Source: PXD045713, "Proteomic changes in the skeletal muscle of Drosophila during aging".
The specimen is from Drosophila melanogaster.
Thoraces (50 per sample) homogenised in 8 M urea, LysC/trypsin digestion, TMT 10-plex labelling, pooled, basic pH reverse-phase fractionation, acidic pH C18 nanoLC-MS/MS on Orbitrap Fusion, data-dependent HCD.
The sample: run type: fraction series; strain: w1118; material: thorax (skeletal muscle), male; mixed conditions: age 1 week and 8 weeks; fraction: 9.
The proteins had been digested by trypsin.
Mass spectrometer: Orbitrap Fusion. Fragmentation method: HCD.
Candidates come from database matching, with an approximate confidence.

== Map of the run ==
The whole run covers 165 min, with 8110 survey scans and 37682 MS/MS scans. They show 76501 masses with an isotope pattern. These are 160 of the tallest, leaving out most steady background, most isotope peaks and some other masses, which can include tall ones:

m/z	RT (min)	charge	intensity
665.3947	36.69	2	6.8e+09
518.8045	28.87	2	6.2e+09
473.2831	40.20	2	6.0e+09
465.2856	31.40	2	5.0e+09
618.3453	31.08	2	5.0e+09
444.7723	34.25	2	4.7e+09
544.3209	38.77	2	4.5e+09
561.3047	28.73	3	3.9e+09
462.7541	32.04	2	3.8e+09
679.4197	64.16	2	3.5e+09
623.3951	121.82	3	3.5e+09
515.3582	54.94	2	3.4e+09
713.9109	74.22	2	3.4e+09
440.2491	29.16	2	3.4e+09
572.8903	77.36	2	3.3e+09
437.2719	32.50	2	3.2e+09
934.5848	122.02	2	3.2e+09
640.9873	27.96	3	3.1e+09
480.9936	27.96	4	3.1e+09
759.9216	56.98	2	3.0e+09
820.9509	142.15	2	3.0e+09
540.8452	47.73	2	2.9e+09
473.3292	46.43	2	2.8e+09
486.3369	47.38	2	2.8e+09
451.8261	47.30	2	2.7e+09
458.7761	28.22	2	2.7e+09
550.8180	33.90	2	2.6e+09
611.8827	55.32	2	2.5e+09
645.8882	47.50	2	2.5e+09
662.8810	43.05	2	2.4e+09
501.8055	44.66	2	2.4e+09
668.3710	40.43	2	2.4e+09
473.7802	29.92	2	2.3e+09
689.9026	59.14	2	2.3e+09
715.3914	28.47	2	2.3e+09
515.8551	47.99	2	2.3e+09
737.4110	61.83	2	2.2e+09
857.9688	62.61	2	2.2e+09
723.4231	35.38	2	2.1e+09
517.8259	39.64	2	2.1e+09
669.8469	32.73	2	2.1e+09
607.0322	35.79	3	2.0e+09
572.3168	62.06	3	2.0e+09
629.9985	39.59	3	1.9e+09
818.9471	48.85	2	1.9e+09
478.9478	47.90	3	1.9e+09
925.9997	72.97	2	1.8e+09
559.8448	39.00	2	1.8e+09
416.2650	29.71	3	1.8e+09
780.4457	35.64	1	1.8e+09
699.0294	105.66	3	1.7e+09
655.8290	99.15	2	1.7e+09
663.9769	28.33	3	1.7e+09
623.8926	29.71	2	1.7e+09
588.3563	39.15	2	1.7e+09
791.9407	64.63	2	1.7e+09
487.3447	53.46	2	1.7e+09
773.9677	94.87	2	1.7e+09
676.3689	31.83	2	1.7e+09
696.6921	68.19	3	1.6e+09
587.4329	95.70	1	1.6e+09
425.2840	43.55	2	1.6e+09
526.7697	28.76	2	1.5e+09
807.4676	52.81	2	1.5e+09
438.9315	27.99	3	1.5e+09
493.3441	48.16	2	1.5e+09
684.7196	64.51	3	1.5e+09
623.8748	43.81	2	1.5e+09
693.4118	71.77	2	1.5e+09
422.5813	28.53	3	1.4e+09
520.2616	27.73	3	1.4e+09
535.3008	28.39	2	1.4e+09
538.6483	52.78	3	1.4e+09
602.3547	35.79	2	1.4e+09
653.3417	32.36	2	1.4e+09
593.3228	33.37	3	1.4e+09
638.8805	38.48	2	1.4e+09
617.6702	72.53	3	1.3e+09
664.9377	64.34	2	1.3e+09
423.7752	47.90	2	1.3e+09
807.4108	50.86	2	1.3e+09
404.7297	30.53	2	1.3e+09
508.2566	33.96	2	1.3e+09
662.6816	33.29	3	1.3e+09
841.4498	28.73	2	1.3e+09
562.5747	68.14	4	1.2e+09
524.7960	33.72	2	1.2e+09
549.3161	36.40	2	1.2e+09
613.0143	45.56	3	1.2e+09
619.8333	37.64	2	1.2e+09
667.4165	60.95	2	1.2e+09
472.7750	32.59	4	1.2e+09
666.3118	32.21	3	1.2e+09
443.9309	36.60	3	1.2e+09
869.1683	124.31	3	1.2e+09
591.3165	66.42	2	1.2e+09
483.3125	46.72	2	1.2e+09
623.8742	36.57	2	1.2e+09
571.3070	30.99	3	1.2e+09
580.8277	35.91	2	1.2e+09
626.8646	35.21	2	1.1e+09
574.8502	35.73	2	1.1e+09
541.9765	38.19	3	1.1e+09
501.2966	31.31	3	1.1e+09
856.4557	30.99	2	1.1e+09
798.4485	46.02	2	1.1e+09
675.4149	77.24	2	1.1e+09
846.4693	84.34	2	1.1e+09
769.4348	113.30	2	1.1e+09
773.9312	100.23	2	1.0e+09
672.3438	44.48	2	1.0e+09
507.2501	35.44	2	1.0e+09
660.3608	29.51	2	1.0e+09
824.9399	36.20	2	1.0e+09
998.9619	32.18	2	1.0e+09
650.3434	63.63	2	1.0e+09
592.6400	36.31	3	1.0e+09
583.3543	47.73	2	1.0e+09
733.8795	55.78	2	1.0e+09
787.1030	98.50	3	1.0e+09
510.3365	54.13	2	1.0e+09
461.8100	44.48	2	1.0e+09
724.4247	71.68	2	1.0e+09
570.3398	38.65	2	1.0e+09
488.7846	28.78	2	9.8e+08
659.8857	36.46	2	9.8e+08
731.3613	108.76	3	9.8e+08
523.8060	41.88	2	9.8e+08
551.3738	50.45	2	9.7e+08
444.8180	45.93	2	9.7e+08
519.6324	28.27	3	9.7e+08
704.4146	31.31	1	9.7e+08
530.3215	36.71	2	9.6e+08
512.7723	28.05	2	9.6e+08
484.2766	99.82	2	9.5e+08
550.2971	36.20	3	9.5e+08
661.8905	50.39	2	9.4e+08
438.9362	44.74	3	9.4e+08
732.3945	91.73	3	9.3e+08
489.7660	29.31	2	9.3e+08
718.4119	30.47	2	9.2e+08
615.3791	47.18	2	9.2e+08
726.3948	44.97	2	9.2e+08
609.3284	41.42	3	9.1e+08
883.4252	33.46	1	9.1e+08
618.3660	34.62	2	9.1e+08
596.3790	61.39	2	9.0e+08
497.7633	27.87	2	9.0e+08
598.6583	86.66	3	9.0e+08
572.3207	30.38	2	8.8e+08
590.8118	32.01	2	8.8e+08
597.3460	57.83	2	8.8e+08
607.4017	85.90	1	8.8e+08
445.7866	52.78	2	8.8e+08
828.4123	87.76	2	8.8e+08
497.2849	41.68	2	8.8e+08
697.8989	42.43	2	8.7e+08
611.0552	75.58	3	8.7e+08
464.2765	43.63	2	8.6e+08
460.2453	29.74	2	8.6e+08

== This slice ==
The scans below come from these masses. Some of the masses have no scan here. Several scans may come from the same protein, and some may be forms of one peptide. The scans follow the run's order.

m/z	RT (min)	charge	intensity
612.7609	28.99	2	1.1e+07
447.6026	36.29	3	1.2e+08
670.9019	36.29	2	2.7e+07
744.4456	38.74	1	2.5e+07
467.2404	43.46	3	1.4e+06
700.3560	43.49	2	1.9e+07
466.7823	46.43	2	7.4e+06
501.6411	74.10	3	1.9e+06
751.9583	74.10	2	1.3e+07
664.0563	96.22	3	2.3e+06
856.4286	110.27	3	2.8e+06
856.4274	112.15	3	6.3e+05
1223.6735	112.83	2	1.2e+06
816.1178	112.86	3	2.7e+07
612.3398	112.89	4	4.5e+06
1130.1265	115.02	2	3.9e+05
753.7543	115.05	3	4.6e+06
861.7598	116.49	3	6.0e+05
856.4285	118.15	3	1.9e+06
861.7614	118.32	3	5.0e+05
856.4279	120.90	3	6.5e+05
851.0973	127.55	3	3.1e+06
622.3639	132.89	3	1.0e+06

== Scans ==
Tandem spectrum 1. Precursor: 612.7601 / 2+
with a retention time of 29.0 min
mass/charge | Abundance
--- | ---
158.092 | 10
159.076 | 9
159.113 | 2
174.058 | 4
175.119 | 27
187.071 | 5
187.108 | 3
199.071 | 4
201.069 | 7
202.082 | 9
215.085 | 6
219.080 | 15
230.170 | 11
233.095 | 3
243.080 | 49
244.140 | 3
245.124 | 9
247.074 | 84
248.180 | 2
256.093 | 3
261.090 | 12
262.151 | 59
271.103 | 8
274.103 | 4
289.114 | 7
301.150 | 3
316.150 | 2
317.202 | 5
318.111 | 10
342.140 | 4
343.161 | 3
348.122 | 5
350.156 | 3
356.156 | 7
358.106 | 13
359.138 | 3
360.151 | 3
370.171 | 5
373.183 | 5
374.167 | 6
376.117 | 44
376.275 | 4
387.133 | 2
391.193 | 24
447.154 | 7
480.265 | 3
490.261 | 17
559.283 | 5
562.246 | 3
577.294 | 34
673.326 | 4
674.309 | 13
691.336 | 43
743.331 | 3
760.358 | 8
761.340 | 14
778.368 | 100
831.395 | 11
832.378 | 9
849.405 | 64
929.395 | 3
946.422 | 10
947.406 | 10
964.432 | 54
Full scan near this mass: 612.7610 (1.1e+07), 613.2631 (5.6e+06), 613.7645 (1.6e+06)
Sequence: [Acetyl]-SMDASNSVESR
Chance of being right: 99%
Protein: FI21236p1 (rump, Q9VHC7)
Peak annotations: y1-NH3 (158.09), int(AS) (159.08), int(SV-CO) (159.11), y1 (175.12), int(DA) (187.07), int(SV) (187.11), int(SN) (202.08), int(MD-CO) (219.08), a2 (233.10), b2-H2O (243.08), y2-H2O (244.14), y2-NH3 (245.12), int(MD) (247.07), int(DAS-H2O) (256.09), b2 (261.09), y2 (262.15), int(SNS-H2O) (271.10), int(DAS) (274.10), int(SNS) (289.11), int(NSV) (301.15), int(SVE) (316.15), int(MDA) (318.11), a3 (348.12), b3-H2O (358.11), int(ASNS) (360.15), y3-H2O (373.18), y3-NH3 (374.17), b3 (376.12), y3 (391.19), b4 (447.15), y4 (490.26), y5-H2O (559.28), y5 (577.29), y6-H2O (673.33), y6-NH3 (674.31), y6 (691.34), y7-H2O (760.36), y7-NH3 (761.34), y7 (778.37), y8-H2O (831.40), y8-NH3 (832.38), y8 (849.41), y9-H2O (946.42), y9-NH3 (947.41), y9 (964.43)

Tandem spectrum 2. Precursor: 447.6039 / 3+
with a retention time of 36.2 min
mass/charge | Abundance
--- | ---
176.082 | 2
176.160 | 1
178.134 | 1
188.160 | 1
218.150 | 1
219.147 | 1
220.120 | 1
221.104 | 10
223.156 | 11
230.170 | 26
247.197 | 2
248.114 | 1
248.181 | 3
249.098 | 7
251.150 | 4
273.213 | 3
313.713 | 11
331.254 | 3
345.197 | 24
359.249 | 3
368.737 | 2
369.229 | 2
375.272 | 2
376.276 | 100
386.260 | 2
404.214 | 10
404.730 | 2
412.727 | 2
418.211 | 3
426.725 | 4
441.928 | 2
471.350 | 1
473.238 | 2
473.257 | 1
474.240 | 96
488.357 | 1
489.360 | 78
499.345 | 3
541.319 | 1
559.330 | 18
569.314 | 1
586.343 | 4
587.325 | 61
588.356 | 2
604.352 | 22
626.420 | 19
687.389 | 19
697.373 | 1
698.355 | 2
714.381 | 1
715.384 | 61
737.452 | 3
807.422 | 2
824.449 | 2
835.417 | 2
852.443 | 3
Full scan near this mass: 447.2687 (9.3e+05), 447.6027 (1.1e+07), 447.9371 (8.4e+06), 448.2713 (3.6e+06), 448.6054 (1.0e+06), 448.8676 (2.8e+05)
Sequence: [TMT6plex]-DELQHIK[TMT6plex]
Chance of being right: 98%
Protein: IP16893p (CG34242-RA, A1A6X2)
Peak annotations: int(HI-CO) (223.16), cleaved tag (230.17), int(HI) (251.15), y3²⁺ (313.71), b1 (345.20), y1-NH3 (359.25), y4-NH3²⁺ (369.23), y1 (376.28), b5-NH3²⁺ (418.21), b5²⁺ (426.73), precursor-NH3³⁺ (441.93), y2-H2O (471.35), b2 (474.24), y2 (489.36), a3 (559.33), b3-H2O (569.31), b3 (587.33), y3 (626.42), a4 (687.39), b4-H2O (697.37), b4-NH3 (698.36), b4 (715.38), y4-NH3 (737.45), a5 (824.45), b5-NH3 (835.42), b5 (852.44)

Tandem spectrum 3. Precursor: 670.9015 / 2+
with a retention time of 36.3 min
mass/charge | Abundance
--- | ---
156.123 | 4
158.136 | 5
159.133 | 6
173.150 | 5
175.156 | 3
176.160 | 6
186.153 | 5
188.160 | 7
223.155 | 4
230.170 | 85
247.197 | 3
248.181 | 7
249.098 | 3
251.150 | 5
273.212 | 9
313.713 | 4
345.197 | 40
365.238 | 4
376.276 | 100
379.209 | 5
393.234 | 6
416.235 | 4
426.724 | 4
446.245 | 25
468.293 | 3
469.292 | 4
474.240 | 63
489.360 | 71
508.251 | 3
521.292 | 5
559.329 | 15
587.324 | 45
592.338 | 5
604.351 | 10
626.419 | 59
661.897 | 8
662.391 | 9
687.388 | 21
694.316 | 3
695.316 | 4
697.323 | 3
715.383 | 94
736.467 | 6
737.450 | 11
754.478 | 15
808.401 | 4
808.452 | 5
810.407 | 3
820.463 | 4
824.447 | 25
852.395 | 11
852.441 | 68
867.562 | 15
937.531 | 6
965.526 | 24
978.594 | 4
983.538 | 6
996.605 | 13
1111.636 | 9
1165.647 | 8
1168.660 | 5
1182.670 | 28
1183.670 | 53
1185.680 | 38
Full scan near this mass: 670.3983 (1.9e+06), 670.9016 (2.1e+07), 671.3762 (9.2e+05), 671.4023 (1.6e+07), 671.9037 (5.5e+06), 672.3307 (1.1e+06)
Same neutral mass as scan 2, at another charge and at about the same time. The peaks in common include scan 2's b2, b3, b4, b5, b5²⁺, y1, y2 and y3.
Sequence: [TMT6plex]-DELQHIK[TMT6plex]
Chance of being right: 99%
Protein: IP16893p (CG34242-RA, A1A6X2)
Peak annotations: int(HI-CO) (223.16), cleaved tag (230.17), int(HI) (251.15), b1 (345.20), y1 (376.28), int(LQH) (379.21), b5²⁺ (426.72), a2 (446.25), b2 (474.24), y2 (489.36), int(ELQH) (508.25), a3 (559.33), b3 (587.32), y3 (626.42), precursor-H2O²⁺ (661.90), precursor-NH3²⁺ (662.39), a4 (687.39), b4 (715.38), y4-H2O (736.47), y4-NH3 (737.45), y4 (754.48), a5 (824.45), b5 (852.44), y5 (867.56), a6 (937.53), b6 (965.53), y6-H2O (978.59), y6 (996.61)

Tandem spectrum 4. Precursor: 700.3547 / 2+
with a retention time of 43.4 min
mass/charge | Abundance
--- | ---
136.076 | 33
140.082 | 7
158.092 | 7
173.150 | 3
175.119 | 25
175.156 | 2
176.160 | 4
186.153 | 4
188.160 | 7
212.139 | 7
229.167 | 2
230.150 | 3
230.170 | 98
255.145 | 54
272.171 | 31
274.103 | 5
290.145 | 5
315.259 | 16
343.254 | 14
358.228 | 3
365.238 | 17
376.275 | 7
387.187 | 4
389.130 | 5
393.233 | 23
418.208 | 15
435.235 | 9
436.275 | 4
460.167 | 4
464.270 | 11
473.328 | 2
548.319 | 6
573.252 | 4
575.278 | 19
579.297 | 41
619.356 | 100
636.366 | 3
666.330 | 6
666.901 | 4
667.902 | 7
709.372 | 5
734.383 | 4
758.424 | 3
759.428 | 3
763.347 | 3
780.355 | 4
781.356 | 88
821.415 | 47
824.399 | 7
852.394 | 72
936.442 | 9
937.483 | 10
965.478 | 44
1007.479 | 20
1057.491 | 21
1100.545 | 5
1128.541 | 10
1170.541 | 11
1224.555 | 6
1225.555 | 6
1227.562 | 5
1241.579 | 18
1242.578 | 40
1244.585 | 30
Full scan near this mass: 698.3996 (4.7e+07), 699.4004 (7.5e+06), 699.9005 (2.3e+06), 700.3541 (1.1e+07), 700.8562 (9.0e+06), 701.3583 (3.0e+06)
Sequence: [TMT6plex]-YADSDALYPR
Chance of being right: 99%
Protein: LP15255p (GstE5, Q5BI69)
Peak annotations: immonium Y (136.08), y1-NH3 (158.09), y1 (175.12), cleaved tag (230.17), y2-NH3 (255.15), y2 (272.17), int(ADS) (274.10), a1 (365.24), int(SDAL) (387.19), int(ADSD) (389.13), b1 (393.23), y3-NH3 (418.21), y3 (435.24), a2 (436.28), b2 (464.27), y4 (548.32), b3 (579.30), y5 (619.36), b4 (666.33), y6 (734.38), b5-H2O (763.35), b5 (781.36), y7 (821.42), a6 (824.40), b6 (852.39), y8 (936.44), a7 (937.48), b7 (965.48), y9 (1007.48), a8 (1100.55), b8 (1128.54)

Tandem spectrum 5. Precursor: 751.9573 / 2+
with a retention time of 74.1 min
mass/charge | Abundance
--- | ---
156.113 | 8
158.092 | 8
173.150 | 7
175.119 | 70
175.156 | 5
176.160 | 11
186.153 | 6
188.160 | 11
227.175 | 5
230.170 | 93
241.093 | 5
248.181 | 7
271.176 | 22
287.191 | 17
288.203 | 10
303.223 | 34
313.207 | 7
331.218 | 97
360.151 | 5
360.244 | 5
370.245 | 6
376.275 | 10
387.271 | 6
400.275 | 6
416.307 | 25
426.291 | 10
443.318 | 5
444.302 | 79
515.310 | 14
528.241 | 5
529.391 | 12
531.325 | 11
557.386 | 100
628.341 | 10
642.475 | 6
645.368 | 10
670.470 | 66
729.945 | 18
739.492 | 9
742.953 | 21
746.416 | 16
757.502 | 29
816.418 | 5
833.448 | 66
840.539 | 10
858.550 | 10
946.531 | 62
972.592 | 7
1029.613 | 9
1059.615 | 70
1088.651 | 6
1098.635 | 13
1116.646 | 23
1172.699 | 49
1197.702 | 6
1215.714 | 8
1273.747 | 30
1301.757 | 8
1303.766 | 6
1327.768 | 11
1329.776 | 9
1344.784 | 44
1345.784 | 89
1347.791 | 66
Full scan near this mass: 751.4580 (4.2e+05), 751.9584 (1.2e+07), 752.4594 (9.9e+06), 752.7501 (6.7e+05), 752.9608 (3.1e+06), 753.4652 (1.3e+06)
Sequence: [TMT6plex]-TILISTNGSVIR
Chance of being right: 99%
Protein: WD repeat-containing protein 82 (Wdr82, Q9VLN1)
Peak annotations: y1-NH3 (158.09), y1 (175.12), int(IL) (227.18), cleaved tag (230.17), y2-NH3 (271.18), y2 (288.20), a1 (303.22), b1 (331.22), int(STNG) (360.15), y3-NH3 (370.25), y3 (387.27), a2 (416.31), b2-H2O (426.29), b2 (444.30), a3 (529.39), y5 (531.33), b3 (557.39), y6-NH3 (628.34), a4 (642.48), y6 (645.37), b4 (670.47), b5-H2O (739.49), precursor-H2O²⁺ (742.95), y7 (746.42), b5 (757.50), y8-NH3 (816.42), y8 (833.45), b6-H2O (840.54), b6 (858.55), y9 (946.53), b7 (972.59), b8 (1029.61), y10 (1059.62), a9 (1088.65), b9-H2O (1098.64), b9 (1116.65), y11 (1172.70), b10-H2O (1197.70), b10 (1215.71)

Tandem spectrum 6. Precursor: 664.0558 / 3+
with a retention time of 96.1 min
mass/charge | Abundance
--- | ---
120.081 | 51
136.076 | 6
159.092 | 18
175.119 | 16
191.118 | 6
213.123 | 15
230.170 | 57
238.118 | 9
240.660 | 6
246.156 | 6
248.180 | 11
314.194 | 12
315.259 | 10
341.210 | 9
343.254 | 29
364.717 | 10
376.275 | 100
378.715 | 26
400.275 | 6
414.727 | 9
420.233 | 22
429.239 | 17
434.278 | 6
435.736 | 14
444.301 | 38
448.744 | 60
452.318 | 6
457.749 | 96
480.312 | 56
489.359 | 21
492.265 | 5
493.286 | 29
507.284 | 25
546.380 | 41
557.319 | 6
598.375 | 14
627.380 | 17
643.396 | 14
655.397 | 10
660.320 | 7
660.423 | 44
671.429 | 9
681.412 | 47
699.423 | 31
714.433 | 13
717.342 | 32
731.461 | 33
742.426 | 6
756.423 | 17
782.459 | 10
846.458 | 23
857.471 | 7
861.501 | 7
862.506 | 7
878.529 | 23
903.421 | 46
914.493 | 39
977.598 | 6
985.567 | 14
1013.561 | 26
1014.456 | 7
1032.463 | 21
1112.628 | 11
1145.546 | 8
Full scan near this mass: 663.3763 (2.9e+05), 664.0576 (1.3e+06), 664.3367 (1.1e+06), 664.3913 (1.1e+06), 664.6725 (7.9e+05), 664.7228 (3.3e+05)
Sequence: [TMT6plex]-LHFETGVVFANGIK[TMT6plex]
Chance of being right: 99%
Protein: LP15255p (GstE5, Q5BI69)
Peak annotations: immonium F (120.08), cleaved tag (230.17), b2²⁺ (240.66), b3²⁺ (314.19), a1 (315.26), b1 (343.25), y1 (376.28), b4²⁺ (378.72), b5-H2O²⁺ (420.23), b5²⁺ (429.24), b6-H2O²⁺ (448.74), a2 (452.32), b6²⁺ (457.75), b2 (480.31), y2 (489.36), b7²⁺ (507.28), y3 (546.38), b3 (627.38), y4-NH3 (643.40), y4 (660.42), y5-NH3 (714.43), y5 (731.46), b4 (756.42), b5 (857.47), y6-NH3 (861.50), y6-NH3 13C (862.51), y6 (878.53), b6 (914.49), y7 (977.60), a7 (985.57), b7 (1013.56), b8 (1112.63)
Apparently also in the isolation window: [TMT6plex]-LTPGTM[Oxidation]IEWGNNWAR (3+, m/z 664.34): y1 (175.12), y2 (246.16), b2 (444.30), b4 (598.38), y5 (660.32), b5 (699.42), y6 (717.34), b6 (846.46), y7 (903.42), y8 (1032.46), y9 (1145.55)

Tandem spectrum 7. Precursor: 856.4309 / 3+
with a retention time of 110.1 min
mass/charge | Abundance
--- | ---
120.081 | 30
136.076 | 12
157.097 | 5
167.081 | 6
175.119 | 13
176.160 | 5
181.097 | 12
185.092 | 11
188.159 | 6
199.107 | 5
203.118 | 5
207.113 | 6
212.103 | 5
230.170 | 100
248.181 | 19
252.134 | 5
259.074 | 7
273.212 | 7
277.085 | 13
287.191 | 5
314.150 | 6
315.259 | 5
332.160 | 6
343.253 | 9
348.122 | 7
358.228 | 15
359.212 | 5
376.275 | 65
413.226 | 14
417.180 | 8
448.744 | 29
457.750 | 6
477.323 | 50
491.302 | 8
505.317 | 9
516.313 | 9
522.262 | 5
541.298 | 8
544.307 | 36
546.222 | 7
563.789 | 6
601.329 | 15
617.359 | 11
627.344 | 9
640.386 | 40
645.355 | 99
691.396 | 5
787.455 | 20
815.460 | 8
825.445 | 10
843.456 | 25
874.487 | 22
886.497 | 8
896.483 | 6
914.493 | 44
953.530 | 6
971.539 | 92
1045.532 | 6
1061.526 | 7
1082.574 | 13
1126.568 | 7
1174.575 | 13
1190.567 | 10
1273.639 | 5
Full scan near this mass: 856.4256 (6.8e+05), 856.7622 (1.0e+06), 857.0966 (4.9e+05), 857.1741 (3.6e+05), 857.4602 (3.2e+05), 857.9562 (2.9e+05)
Sequence: [TMT6plex]-GAWTPTAMEFM[Oxidation]QPSFYTK[TMT6plex]
Chance of being right: 80%
Competing matches: [TMT6plex]-GAWTPTAM[Oxidation]EFMQPSFYTK[TMT6plex] - 20%
Protein: GH25683p (Dmel\CG4239, Q9VXG9)
Peak annotations (best match): immonium F (120.08), immonium Y (136.08), int(PS-CO) (157.10), int(PS-H2O) (167.08), int(TP-H2O) (181.10), int(PS) (185.09), int(TP) (199.11), cleaved tag (230.17), b1 (287.19), int(PSF-H2O) (314.15), int(PSF) (332.16), b2 (358.23), y1 (376.28), y2 (477.32), a3 (516.31), y7-H2O²⁺ (541.30), b3 (544.31), a4 (617.36), b4-H2O (627.34), y3 (640.39), b4 (645.36), y4 (787.46), a6 (815.46), b6-H2O (825.45), b6 (843.46), y5 (874.49), a7 (886.50), b7-H2O (896.48), b7 (914.49), y6-H2O (953.53), y6 (971.54), b8 (1045.53), y7-NH3 (1082.57), b9 (1174.58)

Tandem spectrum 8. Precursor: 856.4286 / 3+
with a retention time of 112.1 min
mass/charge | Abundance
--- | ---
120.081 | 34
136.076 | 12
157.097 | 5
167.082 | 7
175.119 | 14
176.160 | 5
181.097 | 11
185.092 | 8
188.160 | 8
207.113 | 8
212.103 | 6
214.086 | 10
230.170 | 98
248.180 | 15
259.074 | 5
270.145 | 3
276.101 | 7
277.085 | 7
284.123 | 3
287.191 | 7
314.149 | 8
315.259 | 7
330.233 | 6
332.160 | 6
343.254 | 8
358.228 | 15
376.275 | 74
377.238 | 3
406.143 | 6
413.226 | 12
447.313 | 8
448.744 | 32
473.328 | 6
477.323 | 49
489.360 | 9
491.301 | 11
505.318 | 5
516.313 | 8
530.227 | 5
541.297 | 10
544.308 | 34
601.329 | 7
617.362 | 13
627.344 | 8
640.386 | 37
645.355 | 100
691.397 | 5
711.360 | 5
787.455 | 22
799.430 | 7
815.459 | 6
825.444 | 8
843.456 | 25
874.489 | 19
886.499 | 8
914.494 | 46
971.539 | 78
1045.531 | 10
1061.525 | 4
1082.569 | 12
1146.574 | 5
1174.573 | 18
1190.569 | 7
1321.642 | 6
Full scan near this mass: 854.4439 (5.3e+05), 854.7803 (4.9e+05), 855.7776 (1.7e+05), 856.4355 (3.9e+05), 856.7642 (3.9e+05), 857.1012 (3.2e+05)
Sequence: [TMT6plex]-GAWTPTAMEFM[Oxidation]QPSFYTK[TMT6plex]
Chance of being right: 99%
Protein: GH25683p (Dmel\CG4239, Q9VXG9)
Peak annotations: immonium F (120.08), immonium Y (136.08), int(PS-CO) (157.10), int(PS-H2O) (167.08), int(PS) (185.09), cleaved tag (230.17), int(PTA) (270.15), int(M[Oxidation]Q) (276.10), b1 (287.19), int(PSF-H2O) (314.15), a2 (330.23), int(PSF) (332.16), b2 (358.23), y1 (376.28), y2 (477.32), a3 (516.31), int(PTAME) (530.23), y7-H2O²⁺ (541.30), b3 (544.31), a4 (617.36), b4-H2O (627.34), y3 (640.39), b4 (645.36), y4 (787.46), a6 (815.46), b6-H2O (825.44), b6 (843.46), y5 (874.49), a7 (886.50), b7 (914.49), y6 (971.54), b8 (1045.53), y7-NH3 (1082.57), a9 (1146.57), b9 (1174.57), b10 (1321.64)

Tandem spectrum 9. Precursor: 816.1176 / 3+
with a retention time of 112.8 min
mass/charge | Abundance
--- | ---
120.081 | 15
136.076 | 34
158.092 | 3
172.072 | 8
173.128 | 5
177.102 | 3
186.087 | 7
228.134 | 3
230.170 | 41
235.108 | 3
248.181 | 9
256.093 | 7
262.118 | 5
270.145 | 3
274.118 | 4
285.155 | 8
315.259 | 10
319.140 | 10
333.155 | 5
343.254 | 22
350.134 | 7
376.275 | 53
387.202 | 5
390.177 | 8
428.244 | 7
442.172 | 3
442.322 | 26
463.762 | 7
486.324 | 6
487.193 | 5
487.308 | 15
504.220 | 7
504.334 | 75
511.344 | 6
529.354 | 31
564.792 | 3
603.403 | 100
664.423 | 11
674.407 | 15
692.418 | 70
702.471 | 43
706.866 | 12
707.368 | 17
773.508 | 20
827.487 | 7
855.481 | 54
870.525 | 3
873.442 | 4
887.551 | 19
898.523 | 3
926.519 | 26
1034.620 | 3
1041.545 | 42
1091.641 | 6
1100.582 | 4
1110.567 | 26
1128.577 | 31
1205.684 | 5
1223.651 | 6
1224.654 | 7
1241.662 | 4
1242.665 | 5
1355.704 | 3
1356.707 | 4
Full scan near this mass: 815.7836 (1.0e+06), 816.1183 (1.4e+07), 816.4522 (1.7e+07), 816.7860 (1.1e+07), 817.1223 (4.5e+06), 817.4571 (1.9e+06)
Sequence: [TMT6plex]-IVSYYADSINGFNAVVQK[TMT6plex]
Chance of being right: 99%
Protein: Cuticular protein 64Ad (Cpr64Ad, Q9VZF9)
Peak annotations: immonium F (120.08), immonium Y (136.08), int(NA-CO) (158.09), int(NG) (172.07), int(NA) (186.09), int(IN) (228.13), cleaved tag (230.17), int(YA) (235.11), int(FN) (262.12), int(ING) (285.16), a1 (315.26), int(NGF) (319.14), int(FNA) (333.16), b1 (343.25), int(YAD) (350.13), y1 (376.28), int(GFNA) (390.18), b2 (442.32), y2-H2O (486.32), y2-NH3 (487.31), y2 (504.33), b3-H2O (511.34), b3 (529.35), y3 (603.40), a4 (664.42), b4-H2O (674.41), b4 (692.42), y4 (702.47), y5 (773.51), a5 (827.49), b5 (855.48), y6-NH3 (870.53), y6 (887.55), a6 (898.52), b6 (926.52), y7 (1034.62), b7 (1041.55), y8 (1091.64), a8 (1100.58), b8-H2O (1110.57), b8 (1128.58), y9 (1205.68), b9-H2O (1223.65), b9-H2O 13C (1224.65), b9 (1241.66), b9 13C (1242.67), b10 (1355.70), b10 13C (1356.71)

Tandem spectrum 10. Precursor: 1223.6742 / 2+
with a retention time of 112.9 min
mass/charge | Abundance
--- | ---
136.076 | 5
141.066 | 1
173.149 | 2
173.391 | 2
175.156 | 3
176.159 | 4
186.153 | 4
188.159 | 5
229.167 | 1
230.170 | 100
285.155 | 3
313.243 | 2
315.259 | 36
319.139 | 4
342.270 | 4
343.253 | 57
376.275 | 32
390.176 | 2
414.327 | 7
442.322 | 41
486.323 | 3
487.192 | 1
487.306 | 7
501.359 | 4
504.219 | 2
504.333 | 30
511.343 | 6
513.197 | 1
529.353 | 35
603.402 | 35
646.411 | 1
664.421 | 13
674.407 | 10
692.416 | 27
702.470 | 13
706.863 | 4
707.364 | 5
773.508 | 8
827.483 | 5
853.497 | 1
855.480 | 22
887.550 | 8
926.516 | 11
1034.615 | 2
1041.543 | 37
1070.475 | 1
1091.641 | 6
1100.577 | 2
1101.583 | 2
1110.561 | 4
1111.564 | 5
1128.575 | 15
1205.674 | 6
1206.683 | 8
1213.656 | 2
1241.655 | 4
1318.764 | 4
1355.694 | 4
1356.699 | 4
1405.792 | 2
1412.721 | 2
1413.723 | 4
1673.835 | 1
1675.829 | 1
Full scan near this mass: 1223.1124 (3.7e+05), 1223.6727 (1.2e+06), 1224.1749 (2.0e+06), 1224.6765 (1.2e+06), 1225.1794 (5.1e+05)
Same neutral mass as scan 9, at another charge and at about the same time. Recurring here: scan 9's y2, y3, y4, y5, y6, y7, y8 and y9.
Sequence: [TMT6plex]-IVSYYADSINGFNAVVQK[TMT6plex]
Chance of being right: 99%
Protein: Cuticular protein 64Ad (Cpr64Ad, Q9VZF9)
Peak annotations: immonium Y (136.08), cleaved tag (230.17), int(ING) (285.16), a1 (315.26), int(NGF) (319.14), b1 (343.25), y1 (376.28), int(GFNA) (390.18), a2 (414.33), b2 (442.32), y2-H2O (486.32), y2-NH3 (487.31), a3 (501.36), y2 (504.33), b3-H2O (511.34), int(YYAD) (513.20), b3 (529.35), y3 (603.40), a4 (664.42), b4-H2O (674.41), b4 (692.42), y4 (702.47), y5 (773.51), a5 (827.48), b5 (855.48), y6 (887.55), b6 (926.52), y7 (1034.62), b7 (1041.54), y8 (1091.64), a8 (1100.58), a8 13C (1101.58), b8-H2O (1110.56), b8-H2O 13C (1111.56), b8 (1128.58), y9 (1205.67), y9 13C (1206.68), a9 (1213.66), b9 (1241.66), y10 (1318.76), b10 (1355.69), b10 13C (1356.70), y11 (1405.79), b11 (1412.72), b13 (1673.84)

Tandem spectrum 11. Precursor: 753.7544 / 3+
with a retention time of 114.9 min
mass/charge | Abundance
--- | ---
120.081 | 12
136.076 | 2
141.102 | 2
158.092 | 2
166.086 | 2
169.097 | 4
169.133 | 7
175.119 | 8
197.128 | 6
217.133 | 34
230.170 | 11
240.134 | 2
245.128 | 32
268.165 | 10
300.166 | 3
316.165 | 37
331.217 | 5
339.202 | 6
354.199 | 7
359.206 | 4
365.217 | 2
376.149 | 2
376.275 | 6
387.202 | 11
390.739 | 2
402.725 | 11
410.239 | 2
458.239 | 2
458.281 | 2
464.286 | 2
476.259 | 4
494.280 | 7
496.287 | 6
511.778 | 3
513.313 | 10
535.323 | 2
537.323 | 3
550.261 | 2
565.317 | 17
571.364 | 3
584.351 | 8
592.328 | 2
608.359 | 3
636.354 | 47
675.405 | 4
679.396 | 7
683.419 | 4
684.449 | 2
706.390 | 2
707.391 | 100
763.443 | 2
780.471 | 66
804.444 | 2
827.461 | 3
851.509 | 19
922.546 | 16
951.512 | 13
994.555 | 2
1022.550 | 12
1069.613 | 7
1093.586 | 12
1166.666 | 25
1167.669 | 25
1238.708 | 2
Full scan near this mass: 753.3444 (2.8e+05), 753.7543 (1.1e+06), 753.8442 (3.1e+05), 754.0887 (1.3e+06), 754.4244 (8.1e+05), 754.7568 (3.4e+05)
Sequence: [TMT6plex]-TYAAAPFAAPFAAPVAPVAAR
Chance of being right: 99%
Protein: Cuticular protein 64Ad (Cpr64Ad, Q9VZF9)
Peak annotations: immonium F (120.08), immonium Y (136.08), int(AP-CO) (141.10), y1-NH3 (158.09), int(AP) (169.10), int(PV-CO) (169.13), y1 (175.12), int(PV) (197.13), int(PF-CO) (217.13), cleaved tag (230.17), int(AAP) (240.13), int(PF) (245.13), int(APV) (268.17), y3-NH3 (300.17), int(APF) (316.17), b1 (331.22), int(AAPV) (339.20), int(PVAP) (365.22), int(AAPF) (387.20), y8²⁺ (390.74), int(PVAPV) (464.29), b2 (494.28), y5-NH3 (496.29), y5 (513.31), int(PVAPVA) (535.32), a3 (537.32), b3 (565.32), y6 (584.35), a4 (608.36), b4 (636.35), a5 (679.40), y7 (683.42), b5 (707.39), y8-NH3 (763.44), y8 (780.47), b6 (804.44), y9 (851.51), y10 (922.55), b7 (951.51), a8 (994.56), b8 (1022.55), y11 (1069.61), b9 (1093.59), y12 (1166.67), y12 13C (1167.67)

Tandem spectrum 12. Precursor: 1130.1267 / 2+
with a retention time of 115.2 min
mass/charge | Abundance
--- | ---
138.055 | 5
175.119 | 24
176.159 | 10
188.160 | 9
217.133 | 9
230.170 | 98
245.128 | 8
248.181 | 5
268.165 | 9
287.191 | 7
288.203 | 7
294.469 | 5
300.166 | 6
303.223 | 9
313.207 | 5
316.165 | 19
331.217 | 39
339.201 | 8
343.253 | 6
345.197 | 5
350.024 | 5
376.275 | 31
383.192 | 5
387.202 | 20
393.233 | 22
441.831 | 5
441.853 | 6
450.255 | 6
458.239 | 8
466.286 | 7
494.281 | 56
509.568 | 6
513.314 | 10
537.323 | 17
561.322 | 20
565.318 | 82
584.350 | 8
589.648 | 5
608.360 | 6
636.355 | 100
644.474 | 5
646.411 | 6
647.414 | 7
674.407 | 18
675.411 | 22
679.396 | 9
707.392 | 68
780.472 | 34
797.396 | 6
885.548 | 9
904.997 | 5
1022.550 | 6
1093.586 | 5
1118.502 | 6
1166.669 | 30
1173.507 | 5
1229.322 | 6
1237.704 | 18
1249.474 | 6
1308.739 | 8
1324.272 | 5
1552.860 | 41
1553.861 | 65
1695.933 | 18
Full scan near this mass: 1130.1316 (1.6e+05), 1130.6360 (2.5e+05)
The same neutral mass as scan 11, in a different charge state and at about the same time. Recurring here: that scan's b5, b8, b9, y1, y5, y6, y8 and y12.
Sequence: [TMT6plex]-TYAAAPFAAPFAAPVAPVAAR
Chance of being right: 99%
Protein: Cuticular protein 64Ad (Cpr64Ad, Q9VZF9)
Peak annotations: y1 (175.12), int(PF-CO) (217.13), cleaved tag (230.17), int(PF) (245.13), int(APV) (268.17), y3-NH3 (300.17), a1 (303.22), int(APF) (316.17), b1 (331.22), int(AAPV) (339.20), int(AAPF) (387.20), a2 (466.29), b2 (494.28), y5 (513.31), a3 (537.32), b3 (565.32), y6 (584.35), a4 (608.36), b4 (636.36), a5 (679.40), b5 (707.39), y8 (780.47), b8 (1022.55), b9 (1093.59), y12 (1166.67), y13 (1237.70), y14 (1308.74), y16 (1552.86), y16 13C (1553.86)

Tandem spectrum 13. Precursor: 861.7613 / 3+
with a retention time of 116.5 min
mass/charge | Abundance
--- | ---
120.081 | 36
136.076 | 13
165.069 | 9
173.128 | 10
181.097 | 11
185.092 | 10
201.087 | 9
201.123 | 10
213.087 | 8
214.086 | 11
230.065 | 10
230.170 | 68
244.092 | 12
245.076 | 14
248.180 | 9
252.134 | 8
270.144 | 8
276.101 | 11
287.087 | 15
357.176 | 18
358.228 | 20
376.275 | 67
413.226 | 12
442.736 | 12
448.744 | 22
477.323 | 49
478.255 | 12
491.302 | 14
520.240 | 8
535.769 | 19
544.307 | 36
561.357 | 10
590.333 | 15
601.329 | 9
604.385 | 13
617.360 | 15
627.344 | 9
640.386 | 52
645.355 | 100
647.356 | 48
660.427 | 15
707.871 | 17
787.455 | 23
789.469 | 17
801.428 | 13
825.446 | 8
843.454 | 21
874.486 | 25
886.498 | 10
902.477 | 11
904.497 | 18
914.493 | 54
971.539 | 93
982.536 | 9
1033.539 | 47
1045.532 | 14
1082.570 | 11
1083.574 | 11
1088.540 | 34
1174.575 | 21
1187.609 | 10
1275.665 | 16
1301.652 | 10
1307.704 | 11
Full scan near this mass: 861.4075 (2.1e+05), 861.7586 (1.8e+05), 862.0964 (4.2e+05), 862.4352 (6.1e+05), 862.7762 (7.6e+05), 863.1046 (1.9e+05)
Against scan 8, the neutral mass is about 16.00 Da heavier. Shared peaks include that scan's b6, b7, y1, y2, y3, y4, y5 and y6.
Sequence: [TMT6plex]-GAWTPTAM[Oxidation]EFM[Oxidation]QPSFYTK[TMT6plex]
Chance of being right: 99%
Protein: GH25683p (Dmel\CG4239, Q9VXG9)
Peak annotations: immonium F (120.08), immonium Y (136.08), int(PS) (185.09), cleaved tag (230.17), int(PTA-H2O) (252.13), int(PTA) (270.14), int(M[Oxidation]Q) (276.10), b2 (358.23), y1 (376.28), y2 (477.32), b3 (544.31), a4 (617.36), b4-H2O (627.34), y3 (640.39), b4 (645.36), y4 (787.46), b6-H2O (825.45), b6 (843.45), y5 (874.49), a7 (886.50), b7 (914.49), y6 (971.54), y7-NH3 (1082.57), y7-NH3 13C (1083.57)

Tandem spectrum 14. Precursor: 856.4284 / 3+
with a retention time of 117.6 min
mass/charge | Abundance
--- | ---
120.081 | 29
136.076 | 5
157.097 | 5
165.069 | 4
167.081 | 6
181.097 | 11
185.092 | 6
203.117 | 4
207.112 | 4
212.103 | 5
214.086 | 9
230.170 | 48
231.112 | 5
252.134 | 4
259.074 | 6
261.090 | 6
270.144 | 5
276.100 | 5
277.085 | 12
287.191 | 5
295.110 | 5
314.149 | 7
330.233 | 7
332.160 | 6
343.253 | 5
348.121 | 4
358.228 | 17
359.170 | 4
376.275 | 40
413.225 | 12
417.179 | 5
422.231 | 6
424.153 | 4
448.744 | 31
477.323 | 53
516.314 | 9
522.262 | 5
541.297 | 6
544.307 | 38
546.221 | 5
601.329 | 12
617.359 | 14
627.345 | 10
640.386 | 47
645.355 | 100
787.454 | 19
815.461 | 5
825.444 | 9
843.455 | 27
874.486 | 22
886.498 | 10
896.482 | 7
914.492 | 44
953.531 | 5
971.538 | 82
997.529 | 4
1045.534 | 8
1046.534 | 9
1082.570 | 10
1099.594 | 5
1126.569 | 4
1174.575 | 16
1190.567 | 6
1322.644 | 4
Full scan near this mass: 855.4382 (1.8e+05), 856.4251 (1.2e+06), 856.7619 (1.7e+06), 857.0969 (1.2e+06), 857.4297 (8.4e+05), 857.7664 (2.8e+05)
The same precursor as scan 8, but 5 min later. Shared peaks include that scan's b8, b9, y1, y2, y3, y4, y5 and y6.
Sequence: [TMT6plex]-GAWTPTAMEFM[Oxidation]QPSFYTK[TMT6plex]
Chance of being right: 98%
Protein: GH25683p (Dmel\CG4239, Q9VXG9)
Peak annotations: immonium F (120.08), immonium Y (136.08), int(PS-CO) (157.10), int(PS-H2O) (167.08), int(PS) (185.09), cleaved tag (230.17), int(PTA-H2O) (252.13), int(ME) (261.09), int(PTA) (270.14), int(M[Oxidation]Q) (276.10), b1 (287.19), int(FM[Oxidation]) (295.11), int(PSF-H2O) (314.15), a2 (330.23), int(PSF) (332.16), b2 (358.23), int(AWT) (359.17), y1 (376.28), int(EFM[Oxidation]) (424.15), y2 (477.32), a3 (516.31), y7-H2O²⁺ (541.30), b3 (544.31), a4 (617.36), b4-H2O (627.35), y3 (640.39), b4 (645.36), y4 (787.45), a6 (815.46), b6-H2O (825.44), b6 (843.46), y5 (874.49), a7 (886.50), b7-H2O (896.48), b7 (914.49), y6-H2O (953.53), y6 (971.54), b8 (1045.53), b8 13C (1046.53), y7-NH3 (1082.57), y7 (1099.59), b9 (1174.58)

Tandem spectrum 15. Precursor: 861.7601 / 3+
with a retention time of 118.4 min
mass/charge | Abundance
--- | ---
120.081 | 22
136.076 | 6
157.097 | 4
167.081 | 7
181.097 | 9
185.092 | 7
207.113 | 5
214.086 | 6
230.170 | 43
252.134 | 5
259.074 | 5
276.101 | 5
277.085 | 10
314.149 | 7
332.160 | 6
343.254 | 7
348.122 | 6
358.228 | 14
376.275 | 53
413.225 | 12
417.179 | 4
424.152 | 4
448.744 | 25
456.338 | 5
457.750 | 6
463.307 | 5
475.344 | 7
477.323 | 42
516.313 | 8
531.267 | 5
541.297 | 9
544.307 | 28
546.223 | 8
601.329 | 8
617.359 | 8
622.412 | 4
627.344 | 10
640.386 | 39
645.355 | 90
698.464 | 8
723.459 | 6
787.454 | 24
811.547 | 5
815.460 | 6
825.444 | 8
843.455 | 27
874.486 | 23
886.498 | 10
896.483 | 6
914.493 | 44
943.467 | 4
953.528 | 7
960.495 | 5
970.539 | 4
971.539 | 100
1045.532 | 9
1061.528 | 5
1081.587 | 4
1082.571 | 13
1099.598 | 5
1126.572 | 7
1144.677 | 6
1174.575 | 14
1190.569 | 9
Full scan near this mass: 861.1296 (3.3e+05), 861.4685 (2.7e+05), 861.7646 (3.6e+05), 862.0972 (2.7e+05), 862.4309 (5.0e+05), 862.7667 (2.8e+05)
Same precursor as scan 13, but 2 min later. The peaks in common include scan 13's b6, b7, y1, y2, y3, y4, y5 and y6.
Sequence: [TMT6plex]-GAWTPTAM[Oxidation]EFM[Oxidation]QPSFYTK[TMT6plex]
Chance of being right: 99%
Protein: GH25683p (Dmel\CG4239, Q9VXG9)
Peak annotations: immonium F (120.08), immonium Y (136.08), int(PS-CO) (157.10), int(PS-H2O) (167.08), int(PS) (185.09), cleaved tag (230.17), int(M[Oxidation]E-H2O) (259.07), int(M[Oxidation]Q) (276.10), int(M[Oxidation]E) (277.09), int(PSF-H2O) (314.15), int(PSF) (332.16), int(AM[Oxidation]E) (348.12), b2 (358.23), y1 (376.28), int(PTAM[Oxidation]) (417.18), int(M[Oxidation]EF) (424.15), y2 (477.32), a3 (516.31), y7-H2O²⁺ (541.30), b3 (544.31), int(PTAM[Oxidation]E) (546.22), a4 (617.36), b4-H2O (627.34), y3 (640.39), b4 (645.36), y4 (787.45), a6 (815.46), b6-H2O (825.44), b6 (843.46), y5 (874.49), a7 (886.50), b7-H2O (896.48), b7 (914.49), y6-H2O (953.53), y6 (971.54), b8 (1061.53), y7-H2O (1081.59), y7-NH3 (1082.57), y7 (1099.60), b9-CH4SO (1126.57), b9 (1190.57)

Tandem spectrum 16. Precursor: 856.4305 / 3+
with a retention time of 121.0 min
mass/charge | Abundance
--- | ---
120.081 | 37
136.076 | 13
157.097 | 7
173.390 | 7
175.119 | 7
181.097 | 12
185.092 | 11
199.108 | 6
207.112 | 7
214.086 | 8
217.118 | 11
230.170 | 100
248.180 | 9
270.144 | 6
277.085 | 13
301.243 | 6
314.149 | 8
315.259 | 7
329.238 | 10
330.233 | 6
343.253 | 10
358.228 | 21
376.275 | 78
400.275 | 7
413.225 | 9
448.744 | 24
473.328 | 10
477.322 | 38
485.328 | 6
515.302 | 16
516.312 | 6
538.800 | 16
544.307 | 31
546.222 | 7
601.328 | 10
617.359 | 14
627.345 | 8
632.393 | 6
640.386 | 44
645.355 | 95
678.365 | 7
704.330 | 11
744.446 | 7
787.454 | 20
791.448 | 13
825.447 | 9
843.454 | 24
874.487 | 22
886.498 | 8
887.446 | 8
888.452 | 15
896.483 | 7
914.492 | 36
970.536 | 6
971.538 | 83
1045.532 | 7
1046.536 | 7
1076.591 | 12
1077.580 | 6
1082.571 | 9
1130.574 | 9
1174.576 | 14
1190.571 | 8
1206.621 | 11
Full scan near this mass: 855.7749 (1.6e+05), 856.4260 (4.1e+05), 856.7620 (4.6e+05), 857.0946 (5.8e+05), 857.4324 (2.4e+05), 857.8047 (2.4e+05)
Same precursor as scan 8, but 9 min later. The peaks in common include scan 8's b8, b9, y1, y2, y3, y4, y5 and y6.
Sequence: [TMT6plex]-GAWTPTAMEFM[Oxidation]QPSFYTK[TMT6plex]
Chance of being right: 98%
Protein: GH25683p (Dmel\CG4239, Q9VXG9)
Peak annotations: immonium F (120.08), immonium Y (136.08), int(PS-CO) (157.10), int(TP-H2O) (181.10), int(PS) (185.09), int(TP) (199.11), cleaved tag (230.17), int(PTA) (270.14), a2 (330.23), b2 (358.23), y1 (376.28), y2 (477.32), a3 (516.31), b3 (544.31), a4 (617.36), b4-H2O (627.35), y3 (640.39), b4 (645.36), y4 (787.45), b6-H2O (825.45), b6 (843.45), y5 (874.49), a7 (886.50), b7-H2O (896.48), b7 (914.49), y6 (971.54), b8 (1045.53), b8 13C (1046.54), y7-NH3 (1082.57), b9 (1174.58)

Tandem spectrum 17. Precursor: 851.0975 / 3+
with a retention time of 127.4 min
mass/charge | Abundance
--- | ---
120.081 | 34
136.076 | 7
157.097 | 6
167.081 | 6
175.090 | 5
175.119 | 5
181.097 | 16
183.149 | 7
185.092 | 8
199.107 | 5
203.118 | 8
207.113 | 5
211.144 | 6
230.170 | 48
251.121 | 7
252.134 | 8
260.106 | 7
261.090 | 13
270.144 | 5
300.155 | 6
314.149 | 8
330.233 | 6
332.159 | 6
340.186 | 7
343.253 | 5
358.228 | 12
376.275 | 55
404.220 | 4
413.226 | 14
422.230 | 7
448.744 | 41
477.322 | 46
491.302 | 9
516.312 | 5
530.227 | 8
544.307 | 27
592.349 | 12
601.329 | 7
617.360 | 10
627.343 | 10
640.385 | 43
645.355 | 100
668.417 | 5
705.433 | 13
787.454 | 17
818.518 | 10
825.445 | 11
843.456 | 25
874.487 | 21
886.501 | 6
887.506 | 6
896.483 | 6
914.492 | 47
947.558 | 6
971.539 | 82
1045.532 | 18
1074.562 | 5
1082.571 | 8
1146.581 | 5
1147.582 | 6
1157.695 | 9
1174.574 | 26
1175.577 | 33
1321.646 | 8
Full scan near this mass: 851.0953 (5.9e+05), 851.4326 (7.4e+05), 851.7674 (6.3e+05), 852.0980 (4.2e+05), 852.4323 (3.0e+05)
Relative to scan 14, this peptide measures about 15.99 Da lighter. Shared peaks include that scan's b8, b9, y1, y2, y3, y4, y5 and y6.
Sequence: [TMT6plex]-GAWTPTAMEFMQPSFYTK[TMT6plex]
Chance of being right: 99%
Protein: GH25683p (Dmel\CG4239, Q9VXG9)
Peak annotations: immonium F (120.08), immonium Y (136.08), int(PS-CO) (157.10), int(PS-H2O) (167.08), int(TP-H2O) (181.10), int(PS) (185.09), int(TP) (199.11), cleaved tag (230.17), int(PTA-H2O) (252.13), int(MQ) (260.11), int(ME) (261.09), int(PTA) (270.14), int(TPT) (300.16), int(PSF-H2O) (314.15), a2 (330.23), int(PSF) (332.16), b2 (358.23), y1 (376.28), y2 (477.32), a3 (516.31), int(PTAME) (530.23), b3 (544.31), a4 (617.36), b4-H2O (627.34), y3 (640.39), b4 (645.36), y4 (787.45), b6-H2O (825.45), b6 (843.46), y5 (874.49), a7 (886.50), a7 13C (887.51), b7-H2O (896.48), b7 (914.49), y6 (971.54), b8 (1045.53), y7-NH3 (1082.57), a9 (1146.58), a9 13C (1147.58), b9 (1174.57), b9 13C (1175.58), b10 (1321.65)

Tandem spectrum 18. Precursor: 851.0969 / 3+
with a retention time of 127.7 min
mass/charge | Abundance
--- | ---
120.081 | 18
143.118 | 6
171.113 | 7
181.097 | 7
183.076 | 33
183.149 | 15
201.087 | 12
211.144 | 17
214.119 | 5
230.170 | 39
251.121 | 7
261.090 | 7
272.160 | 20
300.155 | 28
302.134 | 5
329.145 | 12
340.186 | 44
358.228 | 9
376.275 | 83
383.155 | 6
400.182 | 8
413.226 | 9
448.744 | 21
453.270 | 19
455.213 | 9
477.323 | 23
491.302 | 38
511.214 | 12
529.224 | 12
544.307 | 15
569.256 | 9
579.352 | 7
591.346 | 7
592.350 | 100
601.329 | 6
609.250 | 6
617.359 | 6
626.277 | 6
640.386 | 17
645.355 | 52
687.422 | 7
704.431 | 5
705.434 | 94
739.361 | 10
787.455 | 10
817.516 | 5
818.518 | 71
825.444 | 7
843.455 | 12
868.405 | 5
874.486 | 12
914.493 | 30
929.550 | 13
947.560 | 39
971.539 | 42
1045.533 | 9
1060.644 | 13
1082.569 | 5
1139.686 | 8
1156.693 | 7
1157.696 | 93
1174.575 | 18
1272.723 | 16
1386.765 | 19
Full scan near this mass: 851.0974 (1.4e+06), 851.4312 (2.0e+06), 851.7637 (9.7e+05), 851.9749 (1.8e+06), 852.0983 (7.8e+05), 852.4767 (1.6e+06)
Same precursor as scan 17 and at about the same time. Shared peaks include scan 17's b8, b9, y1, y2, y3, y4, y5 and y6.
Sequence: [TMT6plex]-GAWTPTAMEFMQPSFYTK[TMT6plex]
Chance of being right: 99%
Protein: GH25683p (Dmel\CG4239, Q9VXG9)
Peak annotations: immonium F (120.08), cleaved tag (230.17), int(TPT) (300.16), b2 (358.23), y1 (376.28), y2 (477.32), b3 (544.31), a4 (617.36), y3 (640.39), b4 (645.36), y4 (787.46), b6-H2O (825.44), b6 (843.46), y5 (874.49), b7 (914.49), y6 (971.54), b8 (1045.53), y7-NH3 (1082.57), b9 (1174.58)

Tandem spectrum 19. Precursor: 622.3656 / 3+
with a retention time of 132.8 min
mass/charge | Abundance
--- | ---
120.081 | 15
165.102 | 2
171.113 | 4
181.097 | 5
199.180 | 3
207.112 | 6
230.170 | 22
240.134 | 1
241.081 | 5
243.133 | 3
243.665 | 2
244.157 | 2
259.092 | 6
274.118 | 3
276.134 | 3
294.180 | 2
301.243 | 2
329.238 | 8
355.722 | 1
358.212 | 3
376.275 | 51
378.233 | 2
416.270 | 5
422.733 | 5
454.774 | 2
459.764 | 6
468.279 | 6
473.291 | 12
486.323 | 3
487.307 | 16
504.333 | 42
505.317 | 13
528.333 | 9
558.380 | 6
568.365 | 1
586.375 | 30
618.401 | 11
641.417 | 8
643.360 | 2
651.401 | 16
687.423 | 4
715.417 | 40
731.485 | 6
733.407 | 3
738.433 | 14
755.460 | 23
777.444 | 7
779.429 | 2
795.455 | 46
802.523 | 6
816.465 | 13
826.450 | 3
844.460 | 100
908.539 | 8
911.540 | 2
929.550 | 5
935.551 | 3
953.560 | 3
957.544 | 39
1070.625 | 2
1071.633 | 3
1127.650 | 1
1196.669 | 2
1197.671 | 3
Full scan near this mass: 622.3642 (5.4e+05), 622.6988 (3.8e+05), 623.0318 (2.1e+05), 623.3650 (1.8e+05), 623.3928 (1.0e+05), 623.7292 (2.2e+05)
Sequence: [TMT6plex]-VSGLEELIGSFQK[TMT6plex]
Chance of being right: 99%
Protein: Peroxidasin (Pxn, Q9VZZ4)
Peak annotations: immonium F (120.08), int(GL) (171.11), cleaved tag (230.17), int(EE-H2O) (241.08), int(LE) (243.13), y2-NH3²⁺ (244.16), int(EE) (259.09), int(FQ) (276.13), a1 (301.24), b1 (329.24), y1 (376.28), b2 (416.27), y6²⁺ (454.77), b3 (473.29), y2-H2O (486.32), y2-NH3 (487.31), y2 (504.33), a4 (558.38), b4-H2O (568.37), b4 (586.38), y3 (651.40), a5 (687.42), b5 (715.42), y4 (738.43), y5-H2O (777.44), y5 (795.46), a6 (816.47), b6-H2O (826.45), b6 (844.46), y6 (908.54), a7 (929.55), b7 (957.54), b8 (1070.63), b9 (1127.65), b10-H2O (1196.67)

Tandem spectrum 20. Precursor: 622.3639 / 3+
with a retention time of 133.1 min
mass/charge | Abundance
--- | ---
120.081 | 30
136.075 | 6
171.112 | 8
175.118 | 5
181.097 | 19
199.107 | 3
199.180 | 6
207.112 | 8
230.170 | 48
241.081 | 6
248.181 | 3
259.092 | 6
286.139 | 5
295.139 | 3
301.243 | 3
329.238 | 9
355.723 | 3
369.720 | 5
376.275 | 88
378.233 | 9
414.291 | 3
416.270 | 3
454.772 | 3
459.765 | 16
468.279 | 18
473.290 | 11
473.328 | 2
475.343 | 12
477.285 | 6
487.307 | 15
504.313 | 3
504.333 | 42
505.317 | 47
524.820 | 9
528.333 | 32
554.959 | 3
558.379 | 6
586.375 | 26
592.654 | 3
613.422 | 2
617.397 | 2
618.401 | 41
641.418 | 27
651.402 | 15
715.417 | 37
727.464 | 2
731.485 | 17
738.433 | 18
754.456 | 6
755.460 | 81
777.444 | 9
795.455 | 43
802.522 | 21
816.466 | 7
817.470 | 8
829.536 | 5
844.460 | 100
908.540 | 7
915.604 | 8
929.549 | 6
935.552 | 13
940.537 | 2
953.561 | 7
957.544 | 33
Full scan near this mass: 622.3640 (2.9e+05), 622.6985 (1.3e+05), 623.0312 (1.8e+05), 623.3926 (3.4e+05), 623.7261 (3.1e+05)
The same precursor as scan 19 and at about the same time. Recurring here: that scan's b7, y1, y2, y3, y4, y5, y6 and y6²⁺.
Sequence: [TMT6plex]-VSGLEELIGSFQK[TMT6plex]
Chance of being right: 99%
Protein: Peroxidasin (Pxn, Q9VZZ4)
Peak annotations: immonium F (120.08), int(GL) (171.11), cleaved tag (230.17), int(EE-H2O) (241.08), int(EE) (259.09), a1 (301.24), b1 (329.24), y4²⁺ (369.72), y1 (376.28), b2 (416.27), y6²⁺ (454.77), b3 (473.29), y2-NH3 (487.31), y2 (504.33), a4 (558.38), b4 (586.38), y3 (651.40), b5 (715.42), y4 (738.43), y5-H2O (777.44), y5 (795.46), a6 (816.47), a6 13C (817.47), b6 (844.46), y6 (908.54), a7 (929.55), b7 (957.54)

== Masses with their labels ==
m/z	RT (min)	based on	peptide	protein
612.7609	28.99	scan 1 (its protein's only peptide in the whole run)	[Acetyl]-SMDASNSVESR	rump (rests on one peptide)
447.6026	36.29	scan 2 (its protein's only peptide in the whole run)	[TMT6plex]-DELQHIK[TMT6plex]	IP16893p (A1A6X2) (rests on one peptide)
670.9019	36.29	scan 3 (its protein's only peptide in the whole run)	[TMT6plex]-DELQHIK[TMT6plex]	IP16893p (A1A6X2) (rests on one peptide)
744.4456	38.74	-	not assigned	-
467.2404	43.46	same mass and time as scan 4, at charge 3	[TMT6plex]-YADSDALYPR	GstE5
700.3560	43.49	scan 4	[TMT6plex]-YADSDALYPR	GstE5
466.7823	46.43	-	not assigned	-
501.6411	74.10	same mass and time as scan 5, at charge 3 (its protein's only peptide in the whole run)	[TMT6plex]-TILISTNGSVIR	Wdr82 (rests on one peptide)
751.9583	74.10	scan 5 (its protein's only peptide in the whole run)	[TMT6plex]-TILISTNGSVIR	Wdr82 (rests on one peptide)
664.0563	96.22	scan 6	[TMT6plex]-LHFETGVVFANGIK[TMT6plex]	GstE5
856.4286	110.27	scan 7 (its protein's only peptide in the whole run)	[TMT6plex]-GAWTPTAMEFM[Oxidation]QPSFYTK[TMT6plex] (site uncertain)	GH25683p (Q9VXG9) (rests on one peptide)
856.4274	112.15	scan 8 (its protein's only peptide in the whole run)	[TMT6plex]-GAWTPTAMEFM[Oxidation]QPSFYTK[TMT6plex]	GH25683p (Q9VXG9) (rests on one peptide)
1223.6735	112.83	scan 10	[TMT6plex]-IVSYYADSINGFNAVVQK[TMT6plex]	Cpr64Ad
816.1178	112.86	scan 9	[TMT6plex]-IVSYYADSINGFNAVVQK[TMT6plex]	Cpr64Ad
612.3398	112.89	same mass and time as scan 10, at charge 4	[TMT6plex]-IVSYYADSINGFNAVVQK[TMT6plex]	Cpr64Ad
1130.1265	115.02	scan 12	[TMT6plex]-TYAAAPFAAPFAAPVAPVAAR	Cpr64Ad
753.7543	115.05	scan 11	[TMT6plex]-TYAAAPFAAPFAAPVAPVAAR	Cpr64Ad
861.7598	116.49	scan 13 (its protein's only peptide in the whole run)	[TMT6plex]-GAWTPTAM[Oxidation]EFM[Oxidation]QPSFYTK[TMT6plex]	GH25683p (Q9VXG9) (rests on one peptide)
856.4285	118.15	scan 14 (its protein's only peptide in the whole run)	[TMT6plex]-GAWTPTAMEFM[Oxidation]QPSFYTK[TMT6plex]	GH25683p (Q9VXG9) (rests on one peptide)
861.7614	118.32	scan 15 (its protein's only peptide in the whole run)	[TMT6plex]-GAWTPTAM[Oxidation]EFM[Oxidation]QPSFYTK[TMT6plex]	GH25683p (Q9VXG9) (rests on one peptide)
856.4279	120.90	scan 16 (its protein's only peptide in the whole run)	[TMT6plex]-GAWTPTAMEFM[Oxidation]QPSFYTK[TMT6plex]	GH25683p (Q9VXG9) (rests on one peptide)
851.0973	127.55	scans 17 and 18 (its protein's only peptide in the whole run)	[TMT6plex]-GAWTPTAMEFMQPSFYTK[TMT6plex]	GH25683p (Q9VXG9) (rests on one peptide)
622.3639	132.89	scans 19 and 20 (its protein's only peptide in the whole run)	[TMT6plex]-VSGLEELIGSFQK[TMT6plex]	Pxn (rests on one peptide)

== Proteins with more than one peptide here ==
- Scans 4 and 6: 2 peptides of LP15255p (GstE5, Q5BI69). These scans cover residues 83-92 and 104-117 of its 226 residues.
- Scans 9, 10, 11 and 12: 2 peptides of Cuticular protein 64Ad (Cpr64Ad, Q9VZF9). These scans cover residues 79-99 and 187-204 of its 247 residues.